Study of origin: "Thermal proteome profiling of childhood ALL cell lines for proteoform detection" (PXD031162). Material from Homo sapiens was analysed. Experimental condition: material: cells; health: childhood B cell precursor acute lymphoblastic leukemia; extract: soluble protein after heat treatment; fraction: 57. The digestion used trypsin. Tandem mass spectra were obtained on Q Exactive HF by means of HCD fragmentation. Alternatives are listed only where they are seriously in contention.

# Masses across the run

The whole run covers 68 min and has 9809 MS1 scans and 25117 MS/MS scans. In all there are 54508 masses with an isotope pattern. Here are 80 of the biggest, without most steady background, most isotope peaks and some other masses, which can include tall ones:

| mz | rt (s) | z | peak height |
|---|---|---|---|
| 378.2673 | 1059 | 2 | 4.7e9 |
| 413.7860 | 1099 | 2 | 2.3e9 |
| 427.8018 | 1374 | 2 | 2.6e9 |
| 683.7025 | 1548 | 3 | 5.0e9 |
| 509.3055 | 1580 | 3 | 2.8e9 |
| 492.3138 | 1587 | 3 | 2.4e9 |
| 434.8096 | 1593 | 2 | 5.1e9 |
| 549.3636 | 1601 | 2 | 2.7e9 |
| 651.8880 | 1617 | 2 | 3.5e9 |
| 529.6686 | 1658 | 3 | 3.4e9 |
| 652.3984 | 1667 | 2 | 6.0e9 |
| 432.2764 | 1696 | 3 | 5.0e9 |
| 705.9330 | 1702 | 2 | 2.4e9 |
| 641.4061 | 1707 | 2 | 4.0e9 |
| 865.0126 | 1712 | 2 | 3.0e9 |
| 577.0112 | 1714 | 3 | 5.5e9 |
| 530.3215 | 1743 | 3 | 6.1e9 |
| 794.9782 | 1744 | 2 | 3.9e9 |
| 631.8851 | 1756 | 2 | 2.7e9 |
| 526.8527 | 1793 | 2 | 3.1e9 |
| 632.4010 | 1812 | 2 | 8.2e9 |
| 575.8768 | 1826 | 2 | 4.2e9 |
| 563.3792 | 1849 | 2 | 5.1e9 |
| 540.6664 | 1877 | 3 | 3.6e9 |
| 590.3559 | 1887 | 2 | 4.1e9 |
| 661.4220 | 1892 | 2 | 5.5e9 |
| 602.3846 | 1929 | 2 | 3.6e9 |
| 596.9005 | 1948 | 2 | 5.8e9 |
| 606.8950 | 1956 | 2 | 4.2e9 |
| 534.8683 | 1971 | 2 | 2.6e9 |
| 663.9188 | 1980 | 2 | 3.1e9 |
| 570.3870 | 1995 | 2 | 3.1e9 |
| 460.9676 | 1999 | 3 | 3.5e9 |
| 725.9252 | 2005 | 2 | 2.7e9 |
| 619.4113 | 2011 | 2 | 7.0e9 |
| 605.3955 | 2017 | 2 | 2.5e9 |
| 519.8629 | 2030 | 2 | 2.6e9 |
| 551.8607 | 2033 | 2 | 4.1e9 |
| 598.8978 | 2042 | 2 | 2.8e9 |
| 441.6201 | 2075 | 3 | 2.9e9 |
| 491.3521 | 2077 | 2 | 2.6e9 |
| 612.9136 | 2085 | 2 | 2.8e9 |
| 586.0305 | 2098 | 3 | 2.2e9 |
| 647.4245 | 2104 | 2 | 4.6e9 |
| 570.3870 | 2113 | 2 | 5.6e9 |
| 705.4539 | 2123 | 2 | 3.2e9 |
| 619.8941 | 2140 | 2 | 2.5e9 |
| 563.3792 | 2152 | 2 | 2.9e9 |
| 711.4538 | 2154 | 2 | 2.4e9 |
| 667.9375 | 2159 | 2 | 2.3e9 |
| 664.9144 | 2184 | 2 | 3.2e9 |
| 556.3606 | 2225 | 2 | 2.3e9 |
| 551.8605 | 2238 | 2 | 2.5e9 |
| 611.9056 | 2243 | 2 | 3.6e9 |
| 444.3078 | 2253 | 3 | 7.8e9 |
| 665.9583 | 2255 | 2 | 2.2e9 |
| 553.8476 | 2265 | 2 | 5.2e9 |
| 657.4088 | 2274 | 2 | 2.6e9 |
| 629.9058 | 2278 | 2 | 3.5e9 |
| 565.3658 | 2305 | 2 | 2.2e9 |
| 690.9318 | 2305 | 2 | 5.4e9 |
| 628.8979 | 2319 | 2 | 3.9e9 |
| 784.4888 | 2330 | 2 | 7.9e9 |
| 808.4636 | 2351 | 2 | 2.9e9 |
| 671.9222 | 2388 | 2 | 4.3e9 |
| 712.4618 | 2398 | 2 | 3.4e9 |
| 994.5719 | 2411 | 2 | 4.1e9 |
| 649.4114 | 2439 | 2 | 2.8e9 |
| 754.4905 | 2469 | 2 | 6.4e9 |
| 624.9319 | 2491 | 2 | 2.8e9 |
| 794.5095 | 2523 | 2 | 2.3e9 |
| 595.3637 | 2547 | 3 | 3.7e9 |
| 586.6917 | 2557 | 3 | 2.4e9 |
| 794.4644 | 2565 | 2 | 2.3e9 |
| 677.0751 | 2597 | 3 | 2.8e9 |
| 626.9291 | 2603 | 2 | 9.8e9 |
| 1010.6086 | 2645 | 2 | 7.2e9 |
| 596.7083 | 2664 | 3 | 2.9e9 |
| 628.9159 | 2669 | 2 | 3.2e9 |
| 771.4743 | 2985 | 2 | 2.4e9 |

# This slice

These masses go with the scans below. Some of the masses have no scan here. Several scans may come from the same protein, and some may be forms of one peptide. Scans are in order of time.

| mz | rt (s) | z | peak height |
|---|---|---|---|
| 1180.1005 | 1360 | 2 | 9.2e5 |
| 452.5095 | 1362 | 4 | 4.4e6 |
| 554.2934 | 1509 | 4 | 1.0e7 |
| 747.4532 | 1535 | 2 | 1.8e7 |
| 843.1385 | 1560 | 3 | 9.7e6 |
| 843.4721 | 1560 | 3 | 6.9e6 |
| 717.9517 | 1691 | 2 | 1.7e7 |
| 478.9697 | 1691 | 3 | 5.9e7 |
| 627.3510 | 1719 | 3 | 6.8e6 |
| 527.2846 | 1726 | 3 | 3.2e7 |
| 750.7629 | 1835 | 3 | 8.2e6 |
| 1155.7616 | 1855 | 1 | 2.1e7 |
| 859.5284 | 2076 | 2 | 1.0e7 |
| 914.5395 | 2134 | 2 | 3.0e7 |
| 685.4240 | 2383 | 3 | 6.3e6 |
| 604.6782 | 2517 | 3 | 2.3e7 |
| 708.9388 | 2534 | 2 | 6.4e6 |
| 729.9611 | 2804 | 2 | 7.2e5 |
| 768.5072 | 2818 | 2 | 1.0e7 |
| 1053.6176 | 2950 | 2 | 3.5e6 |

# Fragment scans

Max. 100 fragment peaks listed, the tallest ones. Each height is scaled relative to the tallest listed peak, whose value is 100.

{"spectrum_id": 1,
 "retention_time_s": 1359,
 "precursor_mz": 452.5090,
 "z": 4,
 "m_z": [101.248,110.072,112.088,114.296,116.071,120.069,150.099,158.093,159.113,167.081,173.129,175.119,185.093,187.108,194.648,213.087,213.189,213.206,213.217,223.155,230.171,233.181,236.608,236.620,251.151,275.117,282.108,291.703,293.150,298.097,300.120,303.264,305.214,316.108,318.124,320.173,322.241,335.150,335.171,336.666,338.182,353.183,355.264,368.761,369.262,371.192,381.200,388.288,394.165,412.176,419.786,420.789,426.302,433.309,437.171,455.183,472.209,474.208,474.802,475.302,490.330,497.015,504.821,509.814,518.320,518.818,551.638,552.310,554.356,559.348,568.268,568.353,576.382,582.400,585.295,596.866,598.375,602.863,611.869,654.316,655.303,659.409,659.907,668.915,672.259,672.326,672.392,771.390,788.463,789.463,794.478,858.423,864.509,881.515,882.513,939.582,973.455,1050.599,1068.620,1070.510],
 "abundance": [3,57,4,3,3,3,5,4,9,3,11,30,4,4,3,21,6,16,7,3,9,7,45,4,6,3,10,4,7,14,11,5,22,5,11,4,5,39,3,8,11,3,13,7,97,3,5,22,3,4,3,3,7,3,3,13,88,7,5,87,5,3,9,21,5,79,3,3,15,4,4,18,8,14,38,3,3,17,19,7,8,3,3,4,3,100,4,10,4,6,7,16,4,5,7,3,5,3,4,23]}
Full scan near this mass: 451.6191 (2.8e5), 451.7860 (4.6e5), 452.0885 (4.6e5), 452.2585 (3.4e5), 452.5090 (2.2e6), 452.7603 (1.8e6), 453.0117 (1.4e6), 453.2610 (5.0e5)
Candidates:
- (tmtpro)-K(tmtpro)PDSVSLHC(cam)R (0.99)
Protein: Ribonucleases P/MRP protein subunit POP1 (POP1, Q99575)
Peaks accounted for: 175.119 y(1) | 335.150 y(2) | 472.209 y(3) | 236.608 y(3)++ | 585.295 y(4) | 293.150 y(4)++ | 672.326 y(5) | 336.666 y(5)++ | 771.390 y(6) | 858.423 y(7) | 973.455 y(8) | 1070.510 y(9) | 369.262 b(1)++ | 475.302 b(3)++ | 518.818 b(4)++ | 568.353 b(5)++ | 611.869 b(6)++ | 158.093 y(1)-NH3 | 318.124 y(2)-NH3 | 455.183 y(3)-NH3 | 568.268 y(4)-NH3 | 654.316 y(5)-H2O | 655.303 y(5)-NH3 | 509.814 b(4)-H2O++ | 559.348 b(5)-H2O++ | 602.863 b(6)-H2O++ | 659.409 b(7)-H2O++ | 159.113 int SV-CO | 185.093 int PD-CO | 187.108 int SV | 213.087 int PD | 223.155 int LH-CO | 251.151 int LH | 282.108 int PDS-H2O | 298.097 int HC(cam) | 300.120 int PDS | 320.173 int SLH-H2O | 338.182 int SLH | 110.072 imm. H | 112.088 imm. R-NH3 | 305.214 tag ion | 659.907 b(7)-H2O++ iso1

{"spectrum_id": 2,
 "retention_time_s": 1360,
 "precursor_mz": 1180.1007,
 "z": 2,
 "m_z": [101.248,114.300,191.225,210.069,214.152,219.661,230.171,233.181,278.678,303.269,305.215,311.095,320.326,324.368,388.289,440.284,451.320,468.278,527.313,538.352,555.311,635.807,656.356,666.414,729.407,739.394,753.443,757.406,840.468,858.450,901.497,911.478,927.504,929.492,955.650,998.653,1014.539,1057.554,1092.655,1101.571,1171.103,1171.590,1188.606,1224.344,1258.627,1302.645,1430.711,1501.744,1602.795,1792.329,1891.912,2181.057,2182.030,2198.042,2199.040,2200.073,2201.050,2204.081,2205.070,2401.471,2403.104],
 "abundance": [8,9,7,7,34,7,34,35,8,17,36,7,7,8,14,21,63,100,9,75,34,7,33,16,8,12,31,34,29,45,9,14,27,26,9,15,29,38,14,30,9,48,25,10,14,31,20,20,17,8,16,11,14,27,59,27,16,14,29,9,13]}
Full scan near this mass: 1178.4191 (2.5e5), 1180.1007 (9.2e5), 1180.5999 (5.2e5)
Candidates:
- (tmtpro)-YSTTTAQNSSSSSSQSK(tmtpro) (0.99)
Protein: DNA-dependent metalloprotease SPRTN (SPRTN, Q9H040)
Peaks accounted for: 451.320 y(1) | 538.352 y(2) | 666.414 y(3) | 753.443 y(4) | 840.468 y(5) | 927.504 y(6) | 1014.539 y(7) | 1101.571 y(8) | 1188.606 y(9) | 1302.645 y(10) | 1430.711 y(11) | 1501.744 y(12) | 1602.795 y(13) | 1891.912 y(16) | 468.278 b(1) | 555.311 b(2) | 656.356 b(3) | 757.406 b(4) | 858.450 b(5) | 929.492 b(6) | 1057.554 b(7) | 1171.590 b(8) | 1258.627 b(9) | 739.394 b(4)-H2O | 911.478 b(6)-H2O | 440.284 a(1) | 527.313 a(2) | 729.407 a(4) | 901.497 a(6) | 1171.103 precursor-H2O++ | 305.215 tag ion

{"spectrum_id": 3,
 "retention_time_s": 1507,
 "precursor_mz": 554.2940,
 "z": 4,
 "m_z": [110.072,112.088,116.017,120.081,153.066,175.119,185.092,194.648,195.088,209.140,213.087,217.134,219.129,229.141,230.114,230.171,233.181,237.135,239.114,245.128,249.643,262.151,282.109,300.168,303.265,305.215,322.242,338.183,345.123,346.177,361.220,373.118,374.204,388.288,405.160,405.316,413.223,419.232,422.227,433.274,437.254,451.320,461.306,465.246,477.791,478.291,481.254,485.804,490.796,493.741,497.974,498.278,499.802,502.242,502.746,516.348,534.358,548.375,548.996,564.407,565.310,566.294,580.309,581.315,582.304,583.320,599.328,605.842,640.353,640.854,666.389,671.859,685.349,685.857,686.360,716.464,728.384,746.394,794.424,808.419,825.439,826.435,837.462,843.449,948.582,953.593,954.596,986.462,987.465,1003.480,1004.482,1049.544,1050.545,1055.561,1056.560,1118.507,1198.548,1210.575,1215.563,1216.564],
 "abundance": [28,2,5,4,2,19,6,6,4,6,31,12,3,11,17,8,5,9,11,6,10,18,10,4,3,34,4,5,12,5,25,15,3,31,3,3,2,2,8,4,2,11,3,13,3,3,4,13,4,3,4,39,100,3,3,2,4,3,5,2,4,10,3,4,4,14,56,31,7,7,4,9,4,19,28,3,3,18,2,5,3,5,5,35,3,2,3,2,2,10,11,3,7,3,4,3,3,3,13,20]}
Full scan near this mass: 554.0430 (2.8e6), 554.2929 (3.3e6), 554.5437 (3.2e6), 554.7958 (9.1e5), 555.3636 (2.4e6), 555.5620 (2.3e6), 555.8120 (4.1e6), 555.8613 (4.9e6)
Candidates:
- (tmtpro)-C(cam)TK(tmtpro)PDC(cam)PFTHVSR at M+1 (0.99)
Protein: Zinc finger CCCH domain-containing protein 14 (ZC3H14, Q6PJT7)
Peaks accounted for: 175.119 y(1) | 262.151 y(2) | 361.220 y(3) | 498.278 y(4) | 249.643 y(4)++ | 599.328 y(5) | 300.168 y(5)++ | 746.394 y(6) | 843.449 y(7) | 422.227 y(7)++ | 1003.480 y(8) | 502.242 y(8)++ | 1118.507 y(9) | 1215.563 y(10) | 465.246 b(1) | 566.294 b(2) | 499.802 b(3)++ | 605.842 b(5)++ | 685.857 b(6)++ | 245.128 y(2)-NH3 | 481.254 y(4)-NH3 | 581.315 y(5)-H2O | 582.304 y(5)-NH3 | 728.384 y(6)-H2O | 825.439 y(7)-H2O | 413.223 y(7)-H2O++ | 986.462 y(8)-NH3 | 490.796 b(3)-H2O++ | 437.254 a(1) | 185.092 int PD-CO | 209.140 int HV-CO | 213.087 int PD | 237.135 int HV | 239.114 int TH | 338.183 int THV | 346.177 int PFT | 373.118 int PDC(cam) | 405.160 int C(cam)PF | 516.348 int TK(tmtpro)-H2O | 534.358 int TK(tmtpro) | 110.072 imm. H | 112.088 imm. R-NH3 | 120.081 imm. F | 305.215 tag ion | 502.746 y(8)++ iso1 | 686.360 b(6)++ iso1 | 987.465 y(8)-NH3 iso1 | 1004.482 y(8) iso1 | 1216.564 y(10) iso1

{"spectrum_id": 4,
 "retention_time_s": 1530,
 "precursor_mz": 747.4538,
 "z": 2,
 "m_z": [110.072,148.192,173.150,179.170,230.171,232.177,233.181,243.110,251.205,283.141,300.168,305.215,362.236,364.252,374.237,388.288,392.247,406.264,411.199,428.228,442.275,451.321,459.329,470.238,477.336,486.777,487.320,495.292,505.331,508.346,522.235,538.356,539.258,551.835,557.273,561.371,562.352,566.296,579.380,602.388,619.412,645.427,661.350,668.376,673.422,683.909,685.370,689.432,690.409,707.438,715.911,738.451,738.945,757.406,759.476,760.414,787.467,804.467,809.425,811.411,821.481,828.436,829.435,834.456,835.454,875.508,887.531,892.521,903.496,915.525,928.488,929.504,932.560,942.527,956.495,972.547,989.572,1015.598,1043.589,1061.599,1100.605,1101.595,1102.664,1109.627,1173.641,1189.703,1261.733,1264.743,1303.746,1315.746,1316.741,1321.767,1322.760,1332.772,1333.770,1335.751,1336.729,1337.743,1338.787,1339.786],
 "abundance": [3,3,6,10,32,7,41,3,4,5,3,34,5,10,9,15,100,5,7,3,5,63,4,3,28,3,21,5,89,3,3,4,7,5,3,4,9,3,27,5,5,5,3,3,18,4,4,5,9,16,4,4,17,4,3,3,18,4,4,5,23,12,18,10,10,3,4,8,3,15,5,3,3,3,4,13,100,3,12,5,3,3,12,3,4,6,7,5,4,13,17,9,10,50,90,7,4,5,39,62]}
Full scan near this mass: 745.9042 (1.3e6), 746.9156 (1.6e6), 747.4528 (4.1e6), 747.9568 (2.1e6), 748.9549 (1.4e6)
Candidates:
- (tmtpro)-SLPANQQK(tmtpro) (0.99)
Protein: Carnosine N-methyltransferase (CARNMT1, Q8N4J0)
Peaks accounted for: 451.321 y(1) | 579.380 y(2) | 707.438 y(3) | 821.481 y(4) | 892.521 y(5) | 989.572 y(6) | 495.292 y(6)++ | 1102.664 y(7) | 551.835 y(7)++ | 392.247 b(1) | 505.331 b(2) | 602.388 b(3) | 673.422 b(4) | 787.467 b(5) | 915.525 b(6) | 1043.589 b(7) | 561.371 y(2)-H2O | 562.352 y(2)-NH3 | 689.432 y(3)-H2O | 690.409 y(3)-NH3 | 972.547 y(6)-NH3 | 486.777 y(6)-NH3++ | 487.320 b(2)-H2O | 364.252 a(1) | 477.336 a(2) | 645.427 a(4) | 759.476 a(5) | 887.531 a(6) | 738.451 precursor-H2O++ | 738.945 precursor-NH3++ | 243.110 int NQ | 283.141 int PAN | 411.199 int PANQ | 539.258 int PANQQ | 305.215 tag ion

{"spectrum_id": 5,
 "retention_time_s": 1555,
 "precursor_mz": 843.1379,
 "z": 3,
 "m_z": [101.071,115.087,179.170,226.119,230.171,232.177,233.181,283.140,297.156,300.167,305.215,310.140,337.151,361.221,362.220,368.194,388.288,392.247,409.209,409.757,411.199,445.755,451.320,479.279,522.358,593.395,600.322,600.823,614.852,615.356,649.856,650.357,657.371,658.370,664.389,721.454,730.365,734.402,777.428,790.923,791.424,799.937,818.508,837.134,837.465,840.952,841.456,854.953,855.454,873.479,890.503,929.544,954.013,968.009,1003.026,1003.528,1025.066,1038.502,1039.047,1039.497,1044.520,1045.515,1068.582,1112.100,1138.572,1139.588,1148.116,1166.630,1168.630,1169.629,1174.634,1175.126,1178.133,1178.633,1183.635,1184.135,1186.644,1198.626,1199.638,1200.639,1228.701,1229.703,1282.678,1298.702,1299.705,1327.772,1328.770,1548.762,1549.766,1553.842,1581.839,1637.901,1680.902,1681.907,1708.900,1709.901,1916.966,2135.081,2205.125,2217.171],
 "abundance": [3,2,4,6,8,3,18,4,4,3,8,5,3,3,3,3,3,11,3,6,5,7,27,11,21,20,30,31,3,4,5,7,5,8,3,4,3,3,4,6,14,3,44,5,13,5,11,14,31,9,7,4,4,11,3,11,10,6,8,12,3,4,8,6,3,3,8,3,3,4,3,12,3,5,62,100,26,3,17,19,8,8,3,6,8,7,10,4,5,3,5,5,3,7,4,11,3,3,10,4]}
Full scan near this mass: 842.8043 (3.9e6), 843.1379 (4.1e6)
Candidates:
- (tmtpro)-SSPSARPPDVPGQ(deam)QPQAAK(tmtpro) (0.50)
- (tmtpro)-SSPSARPPDVPGQQPQAAK(tmtpro) at M+1 (0.15)
- (tmtpro)-SSPSARPPDVPGQQ(deam)PQAAK(tmtpro) (0.10)
- anything else (0.25)
Protein: E3 ubiquitin-protein ligase ZFP91 (ZFP91, Q96JP5), if the peptide is right
Fragments explained for the first candidate: 451.320 y(1) | 522.358 y(2) | 593.395 y(3) | 721.454 y(4) | 818.508 y(5) | 409.757 y(5)++ | 1229.703 y(9) | 615.356 y(9)++ | 1328.770 y(10) | 1637.901 y(13) | 1025.066 y(17)++ | 1068.582 y(18)++ | 392.247 b(1) | 479.279 b(2) | 734.402 b(5) | 890.503 b(6) | 445.755 b(6)++ | 1199.638 b(9) | 600.322 b(9)++ | 1298.702 b(10) | 649.856 b(10)++ | 1581.839 b(13) | 791.424 b(13)++ | 1709.901 b(14) | 855.454 b(14)++ | 968.009 b(16)++ | 1003.528 b(17)++ | 1039.047 b(18)++ | 929.544 y(6)-NH3 | 873.479 b(6)-NH3 | 1916.966 b(16)-H2O | 837.134 precursor-H2O+++ | 837.465 precursor-NH3+++ | 226.119 int QP | 297.156 int PQA | 310.140 int PPD | 368.194 int PQAA | 409.209 int PPDV | 101.071 imm. Q | 305.215 tag ion | 600.823 b(9)++ iso1 | 650.357 b(10)++ iso1 | 1200.639 b(9) iso1 | 1299.705 b(10) iso1

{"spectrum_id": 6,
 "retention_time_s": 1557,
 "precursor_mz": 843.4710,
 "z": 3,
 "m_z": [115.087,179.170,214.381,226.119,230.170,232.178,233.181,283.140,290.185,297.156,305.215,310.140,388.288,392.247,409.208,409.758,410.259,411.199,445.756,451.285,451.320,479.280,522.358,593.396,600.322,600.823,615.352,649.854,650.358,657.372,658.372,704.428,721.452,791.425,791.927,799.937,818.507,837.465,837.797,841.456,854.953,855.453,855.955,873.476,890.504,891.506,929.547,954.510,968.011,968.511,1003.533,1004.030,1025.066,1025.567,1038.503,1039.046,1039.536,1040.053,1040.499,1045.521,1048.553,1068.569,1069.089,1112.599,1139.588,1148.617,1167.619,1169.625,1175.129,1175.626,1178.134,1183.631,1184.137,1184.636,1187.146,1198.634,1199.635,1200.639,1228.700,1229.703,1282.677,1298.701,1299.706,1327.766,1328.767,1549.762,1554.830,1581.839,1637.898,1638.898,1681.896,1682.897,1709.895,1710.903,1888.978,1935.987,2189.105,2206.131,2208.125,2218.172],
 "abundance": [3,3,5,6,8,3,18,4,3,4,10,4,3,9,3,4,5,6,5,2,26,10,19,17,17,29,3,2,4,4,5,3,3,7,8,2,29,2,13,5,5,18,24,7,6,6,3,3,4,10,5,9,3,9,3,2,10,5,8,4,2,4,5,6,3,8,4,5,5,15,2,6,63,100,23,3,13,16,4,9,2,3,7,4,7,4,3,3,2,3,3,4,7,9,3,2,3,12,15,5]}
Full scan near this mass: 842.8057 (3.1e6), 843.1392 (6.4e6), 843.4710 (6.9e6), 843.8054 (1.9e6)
Candidates:
- (tmtpro)-SSPSARPPDVPGQ(deam)QPQAAK(tmtpro) at M+1 (0.70)
- (tmtpro)-SSPSARPPDVPGQQPQAAK(tmtpro) at M+2 (0.15)
- (tmtpro)-SSPSARPPDVPGQQ(deam)PQAAK(tmtpro) at M+1 (0.05)
The 1 Da shift has two readings: isotope or deamidation.
Protein: E3 ubiquitin-protein ligase ZFP91 (ZFP91, Q96JP5)
Fragments explained for the first candidate: 451.320 y(1) | 522.358 y(2) | 593.396 y(3) | 721.452 y(4) | 818.507 y(5) | 409.758 y(5)++ | 1229.703 y(9) | 615.352 y(9)++ | 1328.767 y(10) | 1637.898 y(13) | 1025.066 y(17)++ | 1068.569 y(18)++ | 392.247 b(1) | 479.280 b(2) | 890.504 b(6) | 445.756 b(6)++ | 1199.635 b(9) | 600.322 b(9)++ | 1298.701 b(10) | 649.854 b(10)++ | 1581.839 b(13) | 791.425 b(13)++ | 1709.895 b(14) | 855.453 b(14)++ | 968.011 b(16)++ | 1003.533 b(17)++ | 1039.046 b(18)++ | 704.428 y(4)-NH3 | 929.547 y(6)-NH3 | 873.476 b(6)-NH3 | 451.285 a(2) | 1681.896 a(14) | 837.465 precursor-NH3+++ | 297.156 int PQA | 310.140 int PPD | 409.208 int PPDV | 305.215 tag ion | 410.259 y(5)++ iso1 | 600.823 b(9)++ iso1 | 650.358 b(10)++ iso1 | 791.927 b(13)++ iso1 | 837.797 precursor-NH3+++ iso1 | 855.955 b(14)++ iso1 | 891.506 b(6) iso1 | 968.511 b(16)++ iso1 | 1004.030 b(17)++ iso1 | 1025.567 y(17)++ iso1 | 1200.639 b(9) iso1 | 1299.706 b(10) iso1 | 1638.898 y(13) iso1 | 1682.897 a(14) iso1 | 1710.903 b(14) iso1

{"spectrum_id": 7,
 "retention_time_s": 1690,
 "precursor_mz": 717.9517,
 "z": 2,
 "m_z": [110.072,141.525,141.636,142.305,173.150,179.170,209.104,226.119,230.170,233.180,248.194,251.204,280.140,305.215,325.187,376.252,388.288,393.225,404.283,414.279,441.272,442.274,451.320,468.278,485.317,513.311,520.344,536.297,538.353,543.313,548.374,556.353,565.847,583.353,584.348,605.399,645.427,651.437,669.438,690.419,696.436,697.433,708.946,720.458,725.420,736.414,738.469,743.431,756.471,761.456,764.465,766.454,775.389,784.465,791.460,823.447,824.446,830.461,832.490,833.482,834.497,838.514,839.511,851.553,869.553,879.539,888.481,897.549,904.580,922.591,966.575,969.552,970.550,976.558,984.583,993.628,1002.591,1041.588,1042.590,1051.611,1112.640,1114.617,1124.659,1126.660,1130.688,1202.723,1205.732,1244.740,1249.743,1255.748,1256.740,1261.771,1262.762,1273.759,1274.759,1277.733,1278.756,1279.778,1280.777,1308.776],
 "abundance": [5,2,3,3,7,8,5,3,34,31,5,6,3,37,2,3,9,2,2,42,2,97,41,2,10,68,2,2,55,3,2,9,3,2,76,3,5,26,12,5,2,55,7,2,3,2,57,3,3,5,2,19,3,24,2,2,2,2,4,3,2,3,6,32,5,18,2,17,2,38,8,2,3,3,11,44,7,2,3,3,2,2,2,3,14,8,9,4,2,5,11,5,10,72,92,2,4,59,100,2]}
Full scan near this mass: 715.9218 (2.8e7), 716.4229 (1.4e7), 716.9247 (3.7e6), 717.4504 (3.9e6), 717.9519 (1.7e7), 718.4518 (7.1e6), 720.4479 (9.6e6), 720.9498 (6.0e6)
Candidates:
- (tmtpro)-HAALSLSK(tmtpro) (0.99)
Protein: Integrin-linked kinase-associated serine/threonine phosphatase 2C (ILKAP, Q9H0C8)
Peaks accounted for: 451.320 y(1) | 538.353 y(2) | 651.437 y(3) | 738.469 y(4) | 851.553 y(5) | 922.591 y(6) | 993.628 y(7) | 442.274 b(1) | 513.311 b(2) | 584.348 b(3) | 697.433 b(4) | 784.465 b(5) | 897.549 b(6) | 984.583 b(7) | 520.344 y(2)-H2O | 720.458 y(4)-H2O | 904.580 y(6)-H2O | 766.454 b(5)-H2O | 879.539 b(6)-H2O | 966.575 b(7)-H2O | 414.279 a(1) | 485.317 a(2) | 556.353 a(3) | 669.438 a(4) | 756.471 a(5) | 869.553 a(6) | 708.946 precursor-H2O++ | 110.072 imm. H | 305.215 tag ion

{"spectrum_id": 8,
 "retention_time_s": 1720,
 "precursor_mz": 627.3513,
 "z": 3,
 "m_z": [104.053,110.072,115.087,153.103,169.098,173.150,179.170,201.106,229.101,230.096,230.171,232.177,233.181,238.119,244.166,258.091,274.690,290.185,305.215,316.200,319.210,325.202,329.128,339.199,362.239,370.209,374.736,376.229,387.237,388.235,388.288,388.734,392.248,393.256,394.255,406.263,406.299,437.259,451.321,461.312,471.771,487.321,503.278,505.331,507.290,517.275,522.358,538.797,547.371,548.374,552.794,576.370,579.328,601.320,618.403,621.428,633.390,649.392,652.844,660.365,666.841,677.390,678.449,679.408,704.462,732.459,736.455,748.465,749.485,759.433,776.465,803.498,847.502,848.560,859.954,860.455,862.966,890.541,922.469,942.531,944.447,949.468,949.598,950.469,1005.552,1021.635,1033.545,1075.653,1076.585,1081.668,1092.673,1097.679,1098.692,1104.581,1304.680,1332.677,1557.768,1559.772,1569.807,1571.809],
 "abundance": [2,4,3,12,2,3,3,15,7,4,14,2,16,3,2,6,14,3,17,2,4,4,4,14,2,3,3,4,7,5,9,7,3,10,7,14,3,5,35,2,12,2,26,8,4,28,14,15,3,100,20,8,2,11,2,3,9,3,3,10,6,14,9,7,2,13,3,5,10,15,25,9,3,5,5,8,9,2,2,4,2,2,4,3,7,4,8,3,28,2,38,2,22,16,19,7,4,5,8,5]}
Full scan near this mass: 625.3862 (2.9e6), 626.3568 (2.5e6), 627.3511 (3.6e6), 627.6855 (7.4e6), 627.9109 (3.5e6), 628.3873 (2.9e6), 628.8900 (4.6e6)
Candidates:
- (tmtpro)-RSEVPC(cam)APMPK(tmtpro) (0.99)
Protein: Ribonucleases P/MRP protein subunit POP1 (POP1, Q99575)
Peaks accounted for: 451.321 y(1) | 548.374 y(2) | 274.690 y(2)++ | 679.408 y(3) | 847.502 y(5) | 461.312 b(1) | 677.390 b(3) | 339.199 b(3)++ | 776.465 b(4) | 388.734 b(4)++ | 437.259 b(5)++ | 1033.545 b(6) | 517.275 b(6)++ | 1104.581 b(7) | 552.794 b(7)++ | 601.320 b(8)++ | 1332.677 b(9) | 666.841 b(9)++ | 660.365 b(3)-NH3 | 759.433 b(4)-NH3 | 649.392 a(3) | 748.465 a(4) | 1005.552 a(6) | 1076.585 a(7) | 1304.680 a(9) | 329.128 int PC(cam)A | 104.053 imm. M | 305.215 tag ion

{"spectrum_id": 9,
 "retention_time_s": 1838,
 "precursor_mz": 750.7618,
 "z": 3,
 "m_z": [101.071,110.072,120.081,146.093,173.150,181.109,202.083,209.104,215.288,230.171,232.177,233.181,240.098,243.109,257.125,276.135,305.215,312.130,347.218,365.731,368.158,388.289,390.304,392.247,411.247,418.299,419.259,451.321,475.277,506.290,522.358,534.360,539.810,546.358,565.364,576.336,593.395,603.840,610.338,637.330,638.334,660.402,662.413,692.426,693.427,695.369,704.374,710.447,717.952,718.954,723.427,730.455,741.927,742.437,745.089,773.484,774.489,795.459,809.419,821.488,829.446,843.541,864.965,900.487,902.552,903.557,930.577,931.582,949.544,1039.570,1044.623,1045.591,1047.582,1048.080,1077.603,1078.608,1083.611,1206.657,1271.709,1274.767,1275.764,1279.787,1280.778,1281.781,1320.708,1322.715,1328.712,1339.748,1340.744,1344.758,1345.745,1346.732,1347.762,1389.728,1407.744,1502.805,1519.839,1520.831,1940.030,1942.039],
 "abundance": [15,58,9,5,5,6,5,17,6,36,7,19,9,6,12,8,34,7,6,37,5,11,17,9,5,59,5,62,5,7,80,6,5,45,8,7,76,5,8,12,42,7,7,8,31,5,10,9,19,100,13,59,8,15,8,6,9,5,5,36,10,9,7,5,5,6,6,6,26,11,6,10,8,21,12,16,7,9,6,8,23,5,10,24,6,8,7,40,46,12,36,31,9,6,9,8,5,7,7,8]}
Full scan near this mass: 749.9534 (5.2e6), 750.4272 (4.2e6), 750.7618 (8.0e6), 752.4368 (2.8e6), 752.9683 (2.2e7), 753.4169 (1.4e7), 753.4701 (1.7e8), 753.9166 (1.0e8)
Candidates:
- (tmtpro)-LQFQQQQNSIHAAK(tmtpro) at M+1 (0.90)
Protein: Zinc finger CCCH domain-containing protein 14 (ZC3H14, Q6PJT7)
Peaks accounted for: 451.321 y(1) | 522.358 y(2) | 593.395 y(3) | 730.455 y(4) | 365.731 y(4)++ | 843.541 y(5) | 930.577 y(6) | 1044.623 y(7) | 418.299 b(1) | 546.358 b(2) | 693.427 b(3) | 821.488 b(4) | 949.544 b(5) | 1077.603 b(6) | 1502.805 b(10)-NH3 | 390.304 a(1) | 101.071 imm. Q | 110.072 imm. H | 120.081 imm. F | 305.215 tag ion | 931.582 y(6) iso1 | 1078.608 b(6) iso1

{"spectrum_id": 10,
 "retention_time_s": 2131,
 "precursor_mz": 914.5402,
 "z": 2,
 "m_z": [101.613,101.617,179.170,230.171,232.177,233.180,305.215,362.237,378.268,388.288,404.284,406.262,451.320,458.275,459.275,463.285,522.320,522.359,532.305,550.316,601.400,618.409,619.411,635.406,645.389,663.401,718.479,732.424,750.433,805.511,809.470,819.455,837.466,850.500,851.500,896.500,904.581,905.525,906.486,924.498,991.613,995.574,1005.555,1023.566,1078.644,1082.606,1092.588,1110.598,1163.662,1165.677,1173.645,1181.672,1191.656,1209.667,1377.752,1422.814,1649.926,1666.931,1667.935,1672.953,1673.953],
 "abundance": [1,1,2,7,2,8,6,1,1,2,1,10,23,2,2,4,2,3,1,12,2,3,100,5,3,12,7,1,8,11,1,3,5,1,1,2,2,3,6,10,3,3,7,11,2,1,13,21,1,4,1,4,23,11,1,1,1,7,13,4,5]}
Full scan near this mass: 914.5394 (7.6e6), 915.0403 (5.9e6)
Candidates:
- (tmtpro)-TGSISSSVSVPAK(tmtpro) (0.99)
Protein: Zinc finger CCCH domain-containing protein 14 (ZC3H14, Q6PJT7)
Peaks accounted for: 451.320 y(1) | 522.359 y(2) | 619.411 y(3) | 718.479 y(4) | 805.511 y(5) | 904.581 y(6) | 991.613 y(7) | 1078.644 y(8) | 1165.677 y(9) | 1422.814 y(12) | 406.262 b(1) | 463.285 b(2) | 550.316 b(3) | 663.401 b(4) | 750.433 b(5) | 837.466 b(6) | 924.498 b(7) | 1023.566 b(8) | 1110.598 b(9) | 1209.667 b(10) | 1377.752 b(12) | 601.400 y(3)-H2O | 532.305 b(3)-H2O | 645.389 b(4)-H2O | 732.424 b(5)-H2O | 819.455 b(6)-H2O | 906.486 b(7)-H2O | 1005.555 b(8)-H2O | 1092.588 b(9)-H2O | 1191.656 b(10)-H2O | 378.268 a(1) | 522.320 a(3) | 635.406 a(4) | 809.470 a(6) | 896.500 a(7) | 995.574 a(8) | 1082.606 a(9) | 1181.672 a(10) | 905.525 precursor-H2O++ | 305.215 tag ion

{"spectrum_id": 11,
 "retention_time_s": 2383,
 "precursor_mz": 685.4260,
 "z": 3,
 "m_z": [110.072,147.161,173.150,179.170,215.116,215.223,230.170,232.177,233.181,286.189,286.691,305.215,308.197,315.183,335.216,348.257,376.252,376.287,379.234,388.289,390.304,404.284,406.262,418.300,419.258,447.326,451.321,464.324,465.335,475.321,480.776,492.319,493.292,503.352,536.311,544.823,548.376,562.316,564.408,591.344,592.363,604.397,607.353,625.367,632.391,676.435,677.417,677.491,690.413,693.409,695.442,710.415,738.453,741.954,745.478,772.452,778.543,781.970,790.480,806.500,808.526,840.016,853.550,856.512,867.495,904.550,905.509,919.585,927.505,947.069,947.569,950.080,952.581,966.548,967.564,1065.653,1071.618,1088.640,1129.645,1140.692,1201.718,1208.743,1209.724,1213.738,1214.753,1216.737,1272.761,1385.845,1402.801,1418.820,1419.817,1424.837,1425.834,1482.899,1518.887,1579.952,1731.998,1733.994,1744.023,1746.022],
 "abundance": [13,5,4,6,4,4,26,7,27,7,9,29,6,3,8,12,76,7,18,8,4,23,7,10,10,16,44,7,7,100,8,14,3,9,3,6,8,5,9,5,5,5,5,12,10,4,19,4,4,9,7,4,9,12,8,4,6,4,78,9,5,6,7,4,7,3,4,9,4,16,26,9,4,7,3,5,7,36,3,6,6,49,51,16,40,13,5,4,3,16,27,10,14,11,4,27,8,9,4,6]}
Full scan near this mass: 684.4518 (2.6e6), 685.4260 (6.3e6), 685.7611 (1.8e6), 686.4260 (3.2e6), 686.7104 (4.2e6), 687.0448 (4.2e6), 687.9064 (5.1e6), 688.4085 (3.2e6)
Candidates:
- (tmtpro)-AVPPLAIPSARPEK(tmtpro) (0.99)
Protein: Zinc finger CCCH domain-containing protein 14 (ZC3H14, Q6PJT7)
Peaks accounted for: 451.321 y(1) | 677.417 y(3) | 904.550 y(5) | 1088.640 y(7) | 544.823 y(7)++ | 1201.718 y(8) | 1272.761 y(9) | 1385.845 y(10) | 1482.899 y(11) | 741.954 y(11)++ | 1579.952 y(12) | 790.480 y(12)++ | 840.016 y(13)++ | 376.252 b(1) | 475.321 b(2) | 853.550 b(6) | 1071.618 y(7)-NH3 | 536.311 y(7)-NH3++ | 592.363 y(8)-H2O++ | 781.970 y(12)-NH3++ | 348.257 a(1) | 447.326 a(2) | 308.197 int PPL | 379.234 int PPLA | 492.319 int PPLAI | 305.215 tag ion

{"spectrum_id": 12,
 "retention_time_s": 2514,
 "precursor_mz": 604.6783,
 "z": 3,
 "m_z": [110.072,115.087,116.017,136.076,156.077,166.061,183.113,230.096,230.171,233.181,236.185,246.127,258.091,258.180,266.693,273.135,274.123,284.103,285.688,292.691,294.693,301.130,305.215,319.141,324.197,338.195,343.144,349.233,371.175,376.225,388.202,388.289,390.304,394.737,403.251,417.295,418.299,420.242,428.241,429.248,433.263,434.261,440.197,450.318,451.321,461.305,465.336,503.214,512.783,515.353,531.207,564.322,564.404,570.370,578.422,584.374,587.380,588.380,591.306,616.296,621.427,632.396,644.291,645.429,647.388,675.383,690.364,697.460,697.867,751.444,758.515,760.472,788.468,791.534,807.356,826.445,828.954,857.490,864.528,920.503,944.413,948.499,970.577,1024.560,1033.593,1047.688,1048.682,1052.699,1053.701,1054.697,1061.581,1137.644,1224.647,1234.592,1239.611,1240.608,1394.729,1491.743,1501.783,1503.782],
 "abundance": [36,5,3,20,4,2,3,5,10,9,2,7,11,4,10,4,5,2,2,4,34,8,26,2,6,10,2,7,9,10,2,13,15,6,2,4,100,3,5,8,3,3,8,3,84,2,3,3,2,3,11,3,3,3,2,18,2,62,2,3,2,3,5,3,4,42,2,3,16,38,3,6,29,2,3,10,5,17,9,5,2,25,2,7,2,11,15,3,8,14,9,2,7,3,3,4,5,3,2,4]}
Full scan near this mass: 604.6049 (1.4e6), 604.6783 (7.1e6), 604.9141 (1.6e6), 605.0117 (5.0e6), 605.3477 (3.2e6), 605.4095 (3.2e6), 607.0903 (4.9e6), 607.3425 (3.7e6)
Candidates:
- (tmtpro)-LPC(cam)LC(cam)IYHK(tmtpro) (0.99)
Protein: E3 ubiquitin-protein ligase ZNRF1 (ZNRF1, Q8ND25) (or a close relative)
Peaks accounted for: 451.321 y(1) | 588.380 y(2) | 294.693 y(2)++ | 751.444 y(3) | 376.225 y(3)++ | 864.528 y(4) | 1024.560 y(5) | 512.783 y(5)++ | 1137.644 y(6) | 1394.729 y(8) | 697.867 y(8)++ | 418.299 b(1) | 515.353 b(2) | 675.383 b(3) | 788.468 b(4) | 948.499 b(5) | 1061.581 b(6) | 1224.647 b(7) | 570.370 y(2)-H2O | 390.304 a(1) | 647.388 a(3) | 760.472 a(4) | 920.503 a(5) | 1033.593 a(6) | 230.096 int PC(cam)-CO | 246.127 int C(cam)L-CO | 258.091 int PC(cam) | 273.135 int YH-CO | 274.123 int C(cam)L | 301.130 int YH | 371.175 int PC(cam)L | 531.207 int PC(cam)LC(cam) | 644.291 int PC(cam)LC(cam)I | 807.356 int PC(cam)LC(cam)IY | 110.072 imm. H | 136.076 imm. Y | 305.215 tag ion

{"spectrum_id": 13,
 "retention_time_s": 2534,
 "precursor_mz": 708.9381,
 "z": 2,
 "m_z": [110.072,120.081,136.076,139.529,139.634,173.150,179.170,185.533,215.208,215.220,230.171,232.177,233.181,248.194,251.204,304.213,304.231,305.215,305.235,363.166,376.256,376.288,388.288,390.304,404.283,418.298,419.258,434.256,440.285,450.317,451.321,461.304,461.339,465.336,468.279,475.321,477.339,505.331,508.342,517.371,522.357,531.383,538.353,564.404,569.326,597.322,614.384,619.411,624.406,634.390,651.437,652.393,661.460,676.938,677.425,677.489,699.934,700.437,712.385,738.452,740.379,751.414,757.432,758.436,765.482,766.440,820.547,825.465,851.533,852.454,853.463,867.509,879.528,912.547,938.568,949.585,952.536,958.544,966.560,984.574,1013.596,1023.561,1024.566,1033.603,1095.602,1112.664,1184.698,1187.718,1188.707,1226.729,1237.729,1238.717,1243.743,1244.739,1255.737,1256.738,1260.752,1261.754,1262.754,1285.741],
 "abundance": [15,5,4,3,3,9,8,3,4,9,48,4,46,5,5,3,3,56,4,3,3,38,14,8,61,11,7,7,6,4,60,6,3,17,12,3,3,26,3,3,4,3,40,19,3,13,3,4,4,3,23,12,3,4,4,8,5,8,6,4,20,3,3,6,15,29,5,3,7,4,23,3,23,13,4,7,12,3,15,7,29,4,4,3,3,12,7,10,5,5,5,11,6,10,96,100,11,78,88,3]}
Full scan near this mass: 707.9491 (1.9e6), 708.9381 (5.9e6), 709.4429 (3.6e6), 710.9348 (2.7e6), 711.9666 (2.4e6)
Candidates:
- (tmtpro)-VTFNLSK(tmtpro) (0.99)
Protein: DNA/RNA-binding protein KIN17 (KIN, O60870)
Peaks accounted for: 451.321 y(1) | 538.353 y(2) | 651.437 y(3) | 765.482 y(4) | 912.547 y(5) | 1013.596 y(6) | 404.283 b(1) | 505.331 b(2) | 652.393 b(3) | 766.440 b(4) | 879.528 b(5) | 966.560 b(6) | 634.390 b(3)-H2O | 376.288 a(1) | 477.339 a(2) | 624.406 a(3) | 738.452 a(4) | 851.533 a(5) | 938.568 a(6) | 699.934 precursor-H2O++ | 363.166 int TFN | 120.081 imm. F | 305.215 tag ion

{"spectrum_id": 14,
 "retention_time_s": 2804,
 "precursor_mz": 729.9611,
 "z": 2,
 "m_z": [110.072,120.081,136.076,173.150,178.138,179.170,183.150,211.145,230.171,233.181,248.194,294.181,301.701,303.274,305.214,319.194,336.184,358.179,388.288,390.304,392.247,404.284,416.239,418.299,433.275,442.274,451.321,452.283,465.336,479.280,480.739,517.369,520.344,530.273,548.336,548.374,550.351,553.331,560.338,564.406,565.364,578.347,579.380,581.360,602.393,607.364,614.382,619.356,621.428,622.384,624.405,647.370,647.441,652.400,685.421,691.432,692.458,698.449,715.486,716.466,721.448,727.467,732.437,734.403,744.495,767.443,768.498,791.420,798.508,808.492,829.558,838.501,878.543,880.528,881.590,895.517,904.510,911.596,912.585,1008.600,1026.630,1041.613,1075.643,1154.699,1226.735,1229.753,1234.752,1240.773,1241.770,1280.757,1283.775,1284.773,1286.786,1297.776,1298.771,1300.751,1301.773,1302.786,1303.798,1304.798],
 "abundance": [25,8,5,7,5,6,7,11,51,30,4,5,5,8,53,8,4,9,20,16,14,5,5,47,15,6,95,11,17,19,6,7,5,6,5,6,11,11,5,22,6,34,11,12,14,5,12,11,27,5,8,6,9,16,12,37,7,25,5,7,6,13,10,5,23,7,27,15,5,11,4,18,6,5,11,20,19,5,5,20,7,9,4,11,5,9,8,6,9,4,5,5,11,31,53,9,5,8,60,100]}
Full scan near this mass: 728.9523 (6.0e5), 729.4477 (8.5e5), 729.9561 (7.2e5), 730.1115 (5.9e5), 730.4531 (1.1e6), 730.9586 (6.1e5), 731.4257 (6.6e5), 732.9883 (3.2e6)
Candidates:
- (tmtpro)-SSVIFGLK(tmtpro) (0.99)
Protein: Integrin-linked kinase-associated serine/threonine phosphatase 2C (ILKAP, Q9H0C8)
Peaks accounted for: 451.321 y(1) | 564.406 y(2) | 621.428 y(3) | 768.498 y(4) | 392.247 b(1) | 479.280 b(2) | 578.347 b(3) | 691.432 b(4) | 838.501 b(5) | 895.517 b(6) | 1008.600 b(7) | 560.338 b(3)-H2O | 550.351 a(3) | 721.448 precursor-NH3++ | 120.081 imm. F | 305.214 tag ion

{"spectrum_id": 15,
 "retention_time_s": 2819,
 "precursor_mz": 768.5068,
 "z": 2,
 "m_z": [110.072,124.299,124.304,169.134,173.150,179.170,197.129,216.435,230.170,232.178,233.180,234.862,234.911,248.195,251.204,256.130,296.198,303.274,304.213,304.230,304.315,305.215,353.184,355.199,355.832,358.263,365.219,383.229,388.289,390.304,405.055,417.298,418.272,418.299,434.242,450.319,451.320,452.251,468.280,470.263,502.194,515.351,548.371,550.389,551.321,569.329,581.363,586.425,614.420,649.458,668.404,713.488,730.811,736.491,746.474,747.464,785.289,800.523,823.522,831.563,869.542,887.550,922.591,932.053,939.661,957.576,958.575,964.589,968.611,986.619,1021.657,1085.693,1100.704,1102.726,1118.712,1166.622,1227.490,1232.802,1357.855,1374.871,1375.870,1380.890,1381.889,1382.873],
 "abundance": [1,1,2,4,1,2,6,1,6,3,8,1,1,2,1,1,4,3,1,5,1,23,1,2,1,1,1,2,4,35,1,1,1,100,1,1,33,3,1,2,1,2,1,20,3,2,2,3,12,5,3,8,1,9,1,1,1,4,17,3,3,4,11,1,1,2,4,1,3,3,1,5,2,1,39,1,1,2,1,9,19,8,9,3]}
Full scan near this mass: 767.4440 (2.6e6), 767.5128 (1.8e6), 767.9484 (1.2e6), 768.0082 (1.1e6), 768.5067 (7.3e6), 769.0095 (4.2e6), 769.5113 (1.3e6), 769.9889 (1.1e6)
Candidates:
- (tmtpro)-LPVVSSVVK(tmtpro) (0.99)
Protein: Zinc finger CCCH domain-containing protein 14 (ZC3H14, Q6PJT7)
Peaks accounted for: 451.320 y(1) | 550.389 y(2) | 649.458 y(3) | 736.491 y(4) | 823.522 y(5) | 922.591 y(6) | 1021.657 y(7) | 1118.712 y(8) | 418.299 b(1) | 515.351 b(2) | 614.420 b(3) | 713.488 b(4) | 800.523 b(5) | 887.550 b(6) | 986.619 b(7) | 1085.693 b(8) | 1100.704 y(8)-H2O | 869.542 b(6)-H2O | 968.611 b(7)-H2O | 390.304 a(1) | 586.425 a(3) | 169.134 int PV-CO | 197.129 int PV | 296.198 int PVV | 383.229 int PVVS | 470.263 int PVVSS | 569.329 int PVVSSV | 305.215 tag ion

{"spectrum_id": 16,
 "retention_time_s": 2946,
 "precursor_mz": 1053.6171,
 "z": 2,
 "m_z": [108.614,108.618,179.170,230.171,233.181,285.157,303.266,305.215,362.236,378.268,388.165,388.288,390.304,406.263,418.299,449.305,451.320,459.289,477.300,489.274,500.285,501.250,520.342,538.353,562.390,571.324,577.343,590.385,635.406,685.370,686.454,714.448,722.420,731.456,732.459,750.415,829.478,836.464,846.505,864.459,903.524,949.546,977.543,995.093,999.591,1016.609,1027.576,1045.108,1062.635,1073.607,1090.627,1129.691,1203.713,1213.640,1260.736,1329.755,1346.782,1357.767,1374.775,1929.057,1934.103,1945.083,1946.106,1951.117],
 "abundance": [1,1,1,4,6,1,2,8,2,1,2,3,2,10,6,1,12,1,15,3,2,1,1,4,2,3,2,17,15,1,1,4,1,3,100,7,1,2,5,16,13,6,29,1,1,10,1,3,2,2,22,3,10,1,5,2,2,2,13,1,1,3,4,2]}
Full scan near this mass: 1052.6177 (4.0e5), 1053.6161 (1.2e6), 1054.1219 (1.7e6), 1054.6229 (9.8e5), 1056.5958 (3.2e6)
Candidates:
- (tmtpro)-TAIC(cam)NLILGNPPSK(tmtpro) (0.99)
Protein: RNA-binding protein PNO1 (PNO1, Q9NRX1)
Peaks accounted for: 451.320 y(1) | 538.353 y(2) | 635.406 y(3) | 732.459 y(4) | 846.505 y(5) | 903.524 y(6) | 1016.609 y(7) | 1129.691 y(8) | 406.263 b(1) | 477.300 b(2) | 590.385 b(3) | 750.415 b(4) | 864.459 b(5) | 977.543 b(6) | 1090.627 b(7) | 1203.713 b(8) | 1260.736 b(9) | 1374.775 b(10) | 520.342 y(2)-H2O | 714.448 y(4)-H2O | 829.478 y(5)-NH3 | 999.591 y(7)-NH3 | 459.289 b(2)-H2O | 1073.607 b(7)-NH3 | 378.268 a(1) | 449.305 a(2) | 562.390 a(3) | 722.420 a(4) | 836.464 a(5) | 949.546 a(6) | 1062.635 a(7) | 1346.782 a(10) | 1045.108 precursor-NH3++ | 285.157 int LGN | 388.165 int IC(cam)N | 501.250 int IC(cam)NL | 305.215 tag ion

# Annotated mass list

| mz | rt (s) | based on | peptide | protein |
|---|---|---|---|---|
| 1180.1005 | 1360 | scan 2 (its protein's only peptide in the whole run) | (tmtpro)-YSTTTAQNSSSSSSQSK(tmtpro) | SPRTN (rests on one peptide) |
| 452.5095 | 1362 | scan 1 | (tmtpro)-K(tmtpro)PDSVSLHC(cam)R | POP1 |
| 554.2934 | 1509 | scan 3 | (tmtpro)-C(cam)TK(tmtpro)PDC(cam)PFTHVSR at M+1 | ZC3H14 |
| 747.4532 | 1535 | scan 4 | (tmtpro)-SLPANQQK(tmtpro) | CARNMT1 |
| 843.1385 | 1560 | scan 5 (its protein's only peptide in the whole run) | (tmtpro)-SSPSARPPDVPGQ(deam)QPQAAK(tmtpro) (uncertain) | ZFP91, if the peptide is right (rests on one peptide) |
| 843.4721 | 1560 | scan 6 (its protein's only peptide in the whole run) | (tmtpro)-SSPSARPPDVPGQ(deam)QPQAAK(tmtpro) at M+1 (uncertain) | ZFP91 (rests on one peptide) |
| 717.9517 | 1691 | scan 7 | (tmtpro)-HAALSLSK(tmtpro) | ILKAP |
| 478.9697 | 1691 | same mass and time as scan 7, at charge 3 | (tmtpro)-HAALSLSK(tmtpro) | ILKAP |
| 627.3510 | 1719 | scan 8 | (tmtpro)-RSEVPC(cam)APMPK(tmtpro) | POP1 |
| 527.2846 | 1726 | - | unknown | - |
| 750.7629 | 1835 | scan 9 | (tmtpro)-LQFQQQQNSIHAAK(tmtpro) at M+1 | ZC3H14 |
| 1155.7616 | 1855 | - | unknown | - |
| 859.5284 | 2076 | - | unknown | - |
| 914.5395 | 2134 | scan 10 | (tmtpro)-TGSISSSVSVPAK(tmtpro) | ZC3H14 |
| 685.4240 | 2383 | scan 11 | (tmtpro)-AVPPLAIPSARPEK(tmtpro) | ZC3H14 |
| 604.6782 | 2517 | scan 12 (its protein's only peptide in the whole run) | (tmtpro)-LPC(cam)LC(cam)IYHK(tmtpro) | ZNRF1 (or a close relative) (rests on one peptide) |
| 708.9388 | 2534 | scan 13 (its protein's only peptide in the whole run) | (tmtpro)-VTFNLSK(tmtpro) | KIN (rests on one peptide) |
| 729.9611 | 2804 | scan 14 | (tmtpro)-SSVIFGLK(tmtpro) | ILKAP |
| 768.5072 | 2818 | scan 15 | (tmtpro)-LPVVSSVVK(tmtpro) | ZC3H14 |
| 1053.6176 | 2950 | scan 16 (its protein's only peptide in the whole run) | (tmtpro)-TAIC(cam)NLILGNPPSK(tmtpro) | PNO1 (rests on one peptide) |

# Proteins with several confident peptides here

- Scans 1 and 8: 2 peptides of Ribonucleases P/MRP protein subunit POP1 (POP1, Q99575). These scans cover residues 473-482 and 740-750 of its 1024 residues.
- Scans 3, 9, 10, 11 and 15: 5 peptides of Zinc finger CCCH domain-containing protein 14 (ZC3H14, Q6PJT7). These scans cover residues 113-126, 232-245, 296-304, 325-337 and 647-659 of its 736 residues.
- Scans 7 and 14: 2 peptides of Integrin-linked kinase-associated serine/threonine phosphatase 2C (ILKAP, Q9H0C8). These scans cover residues 101-108 and 251-258 of its 392 residues.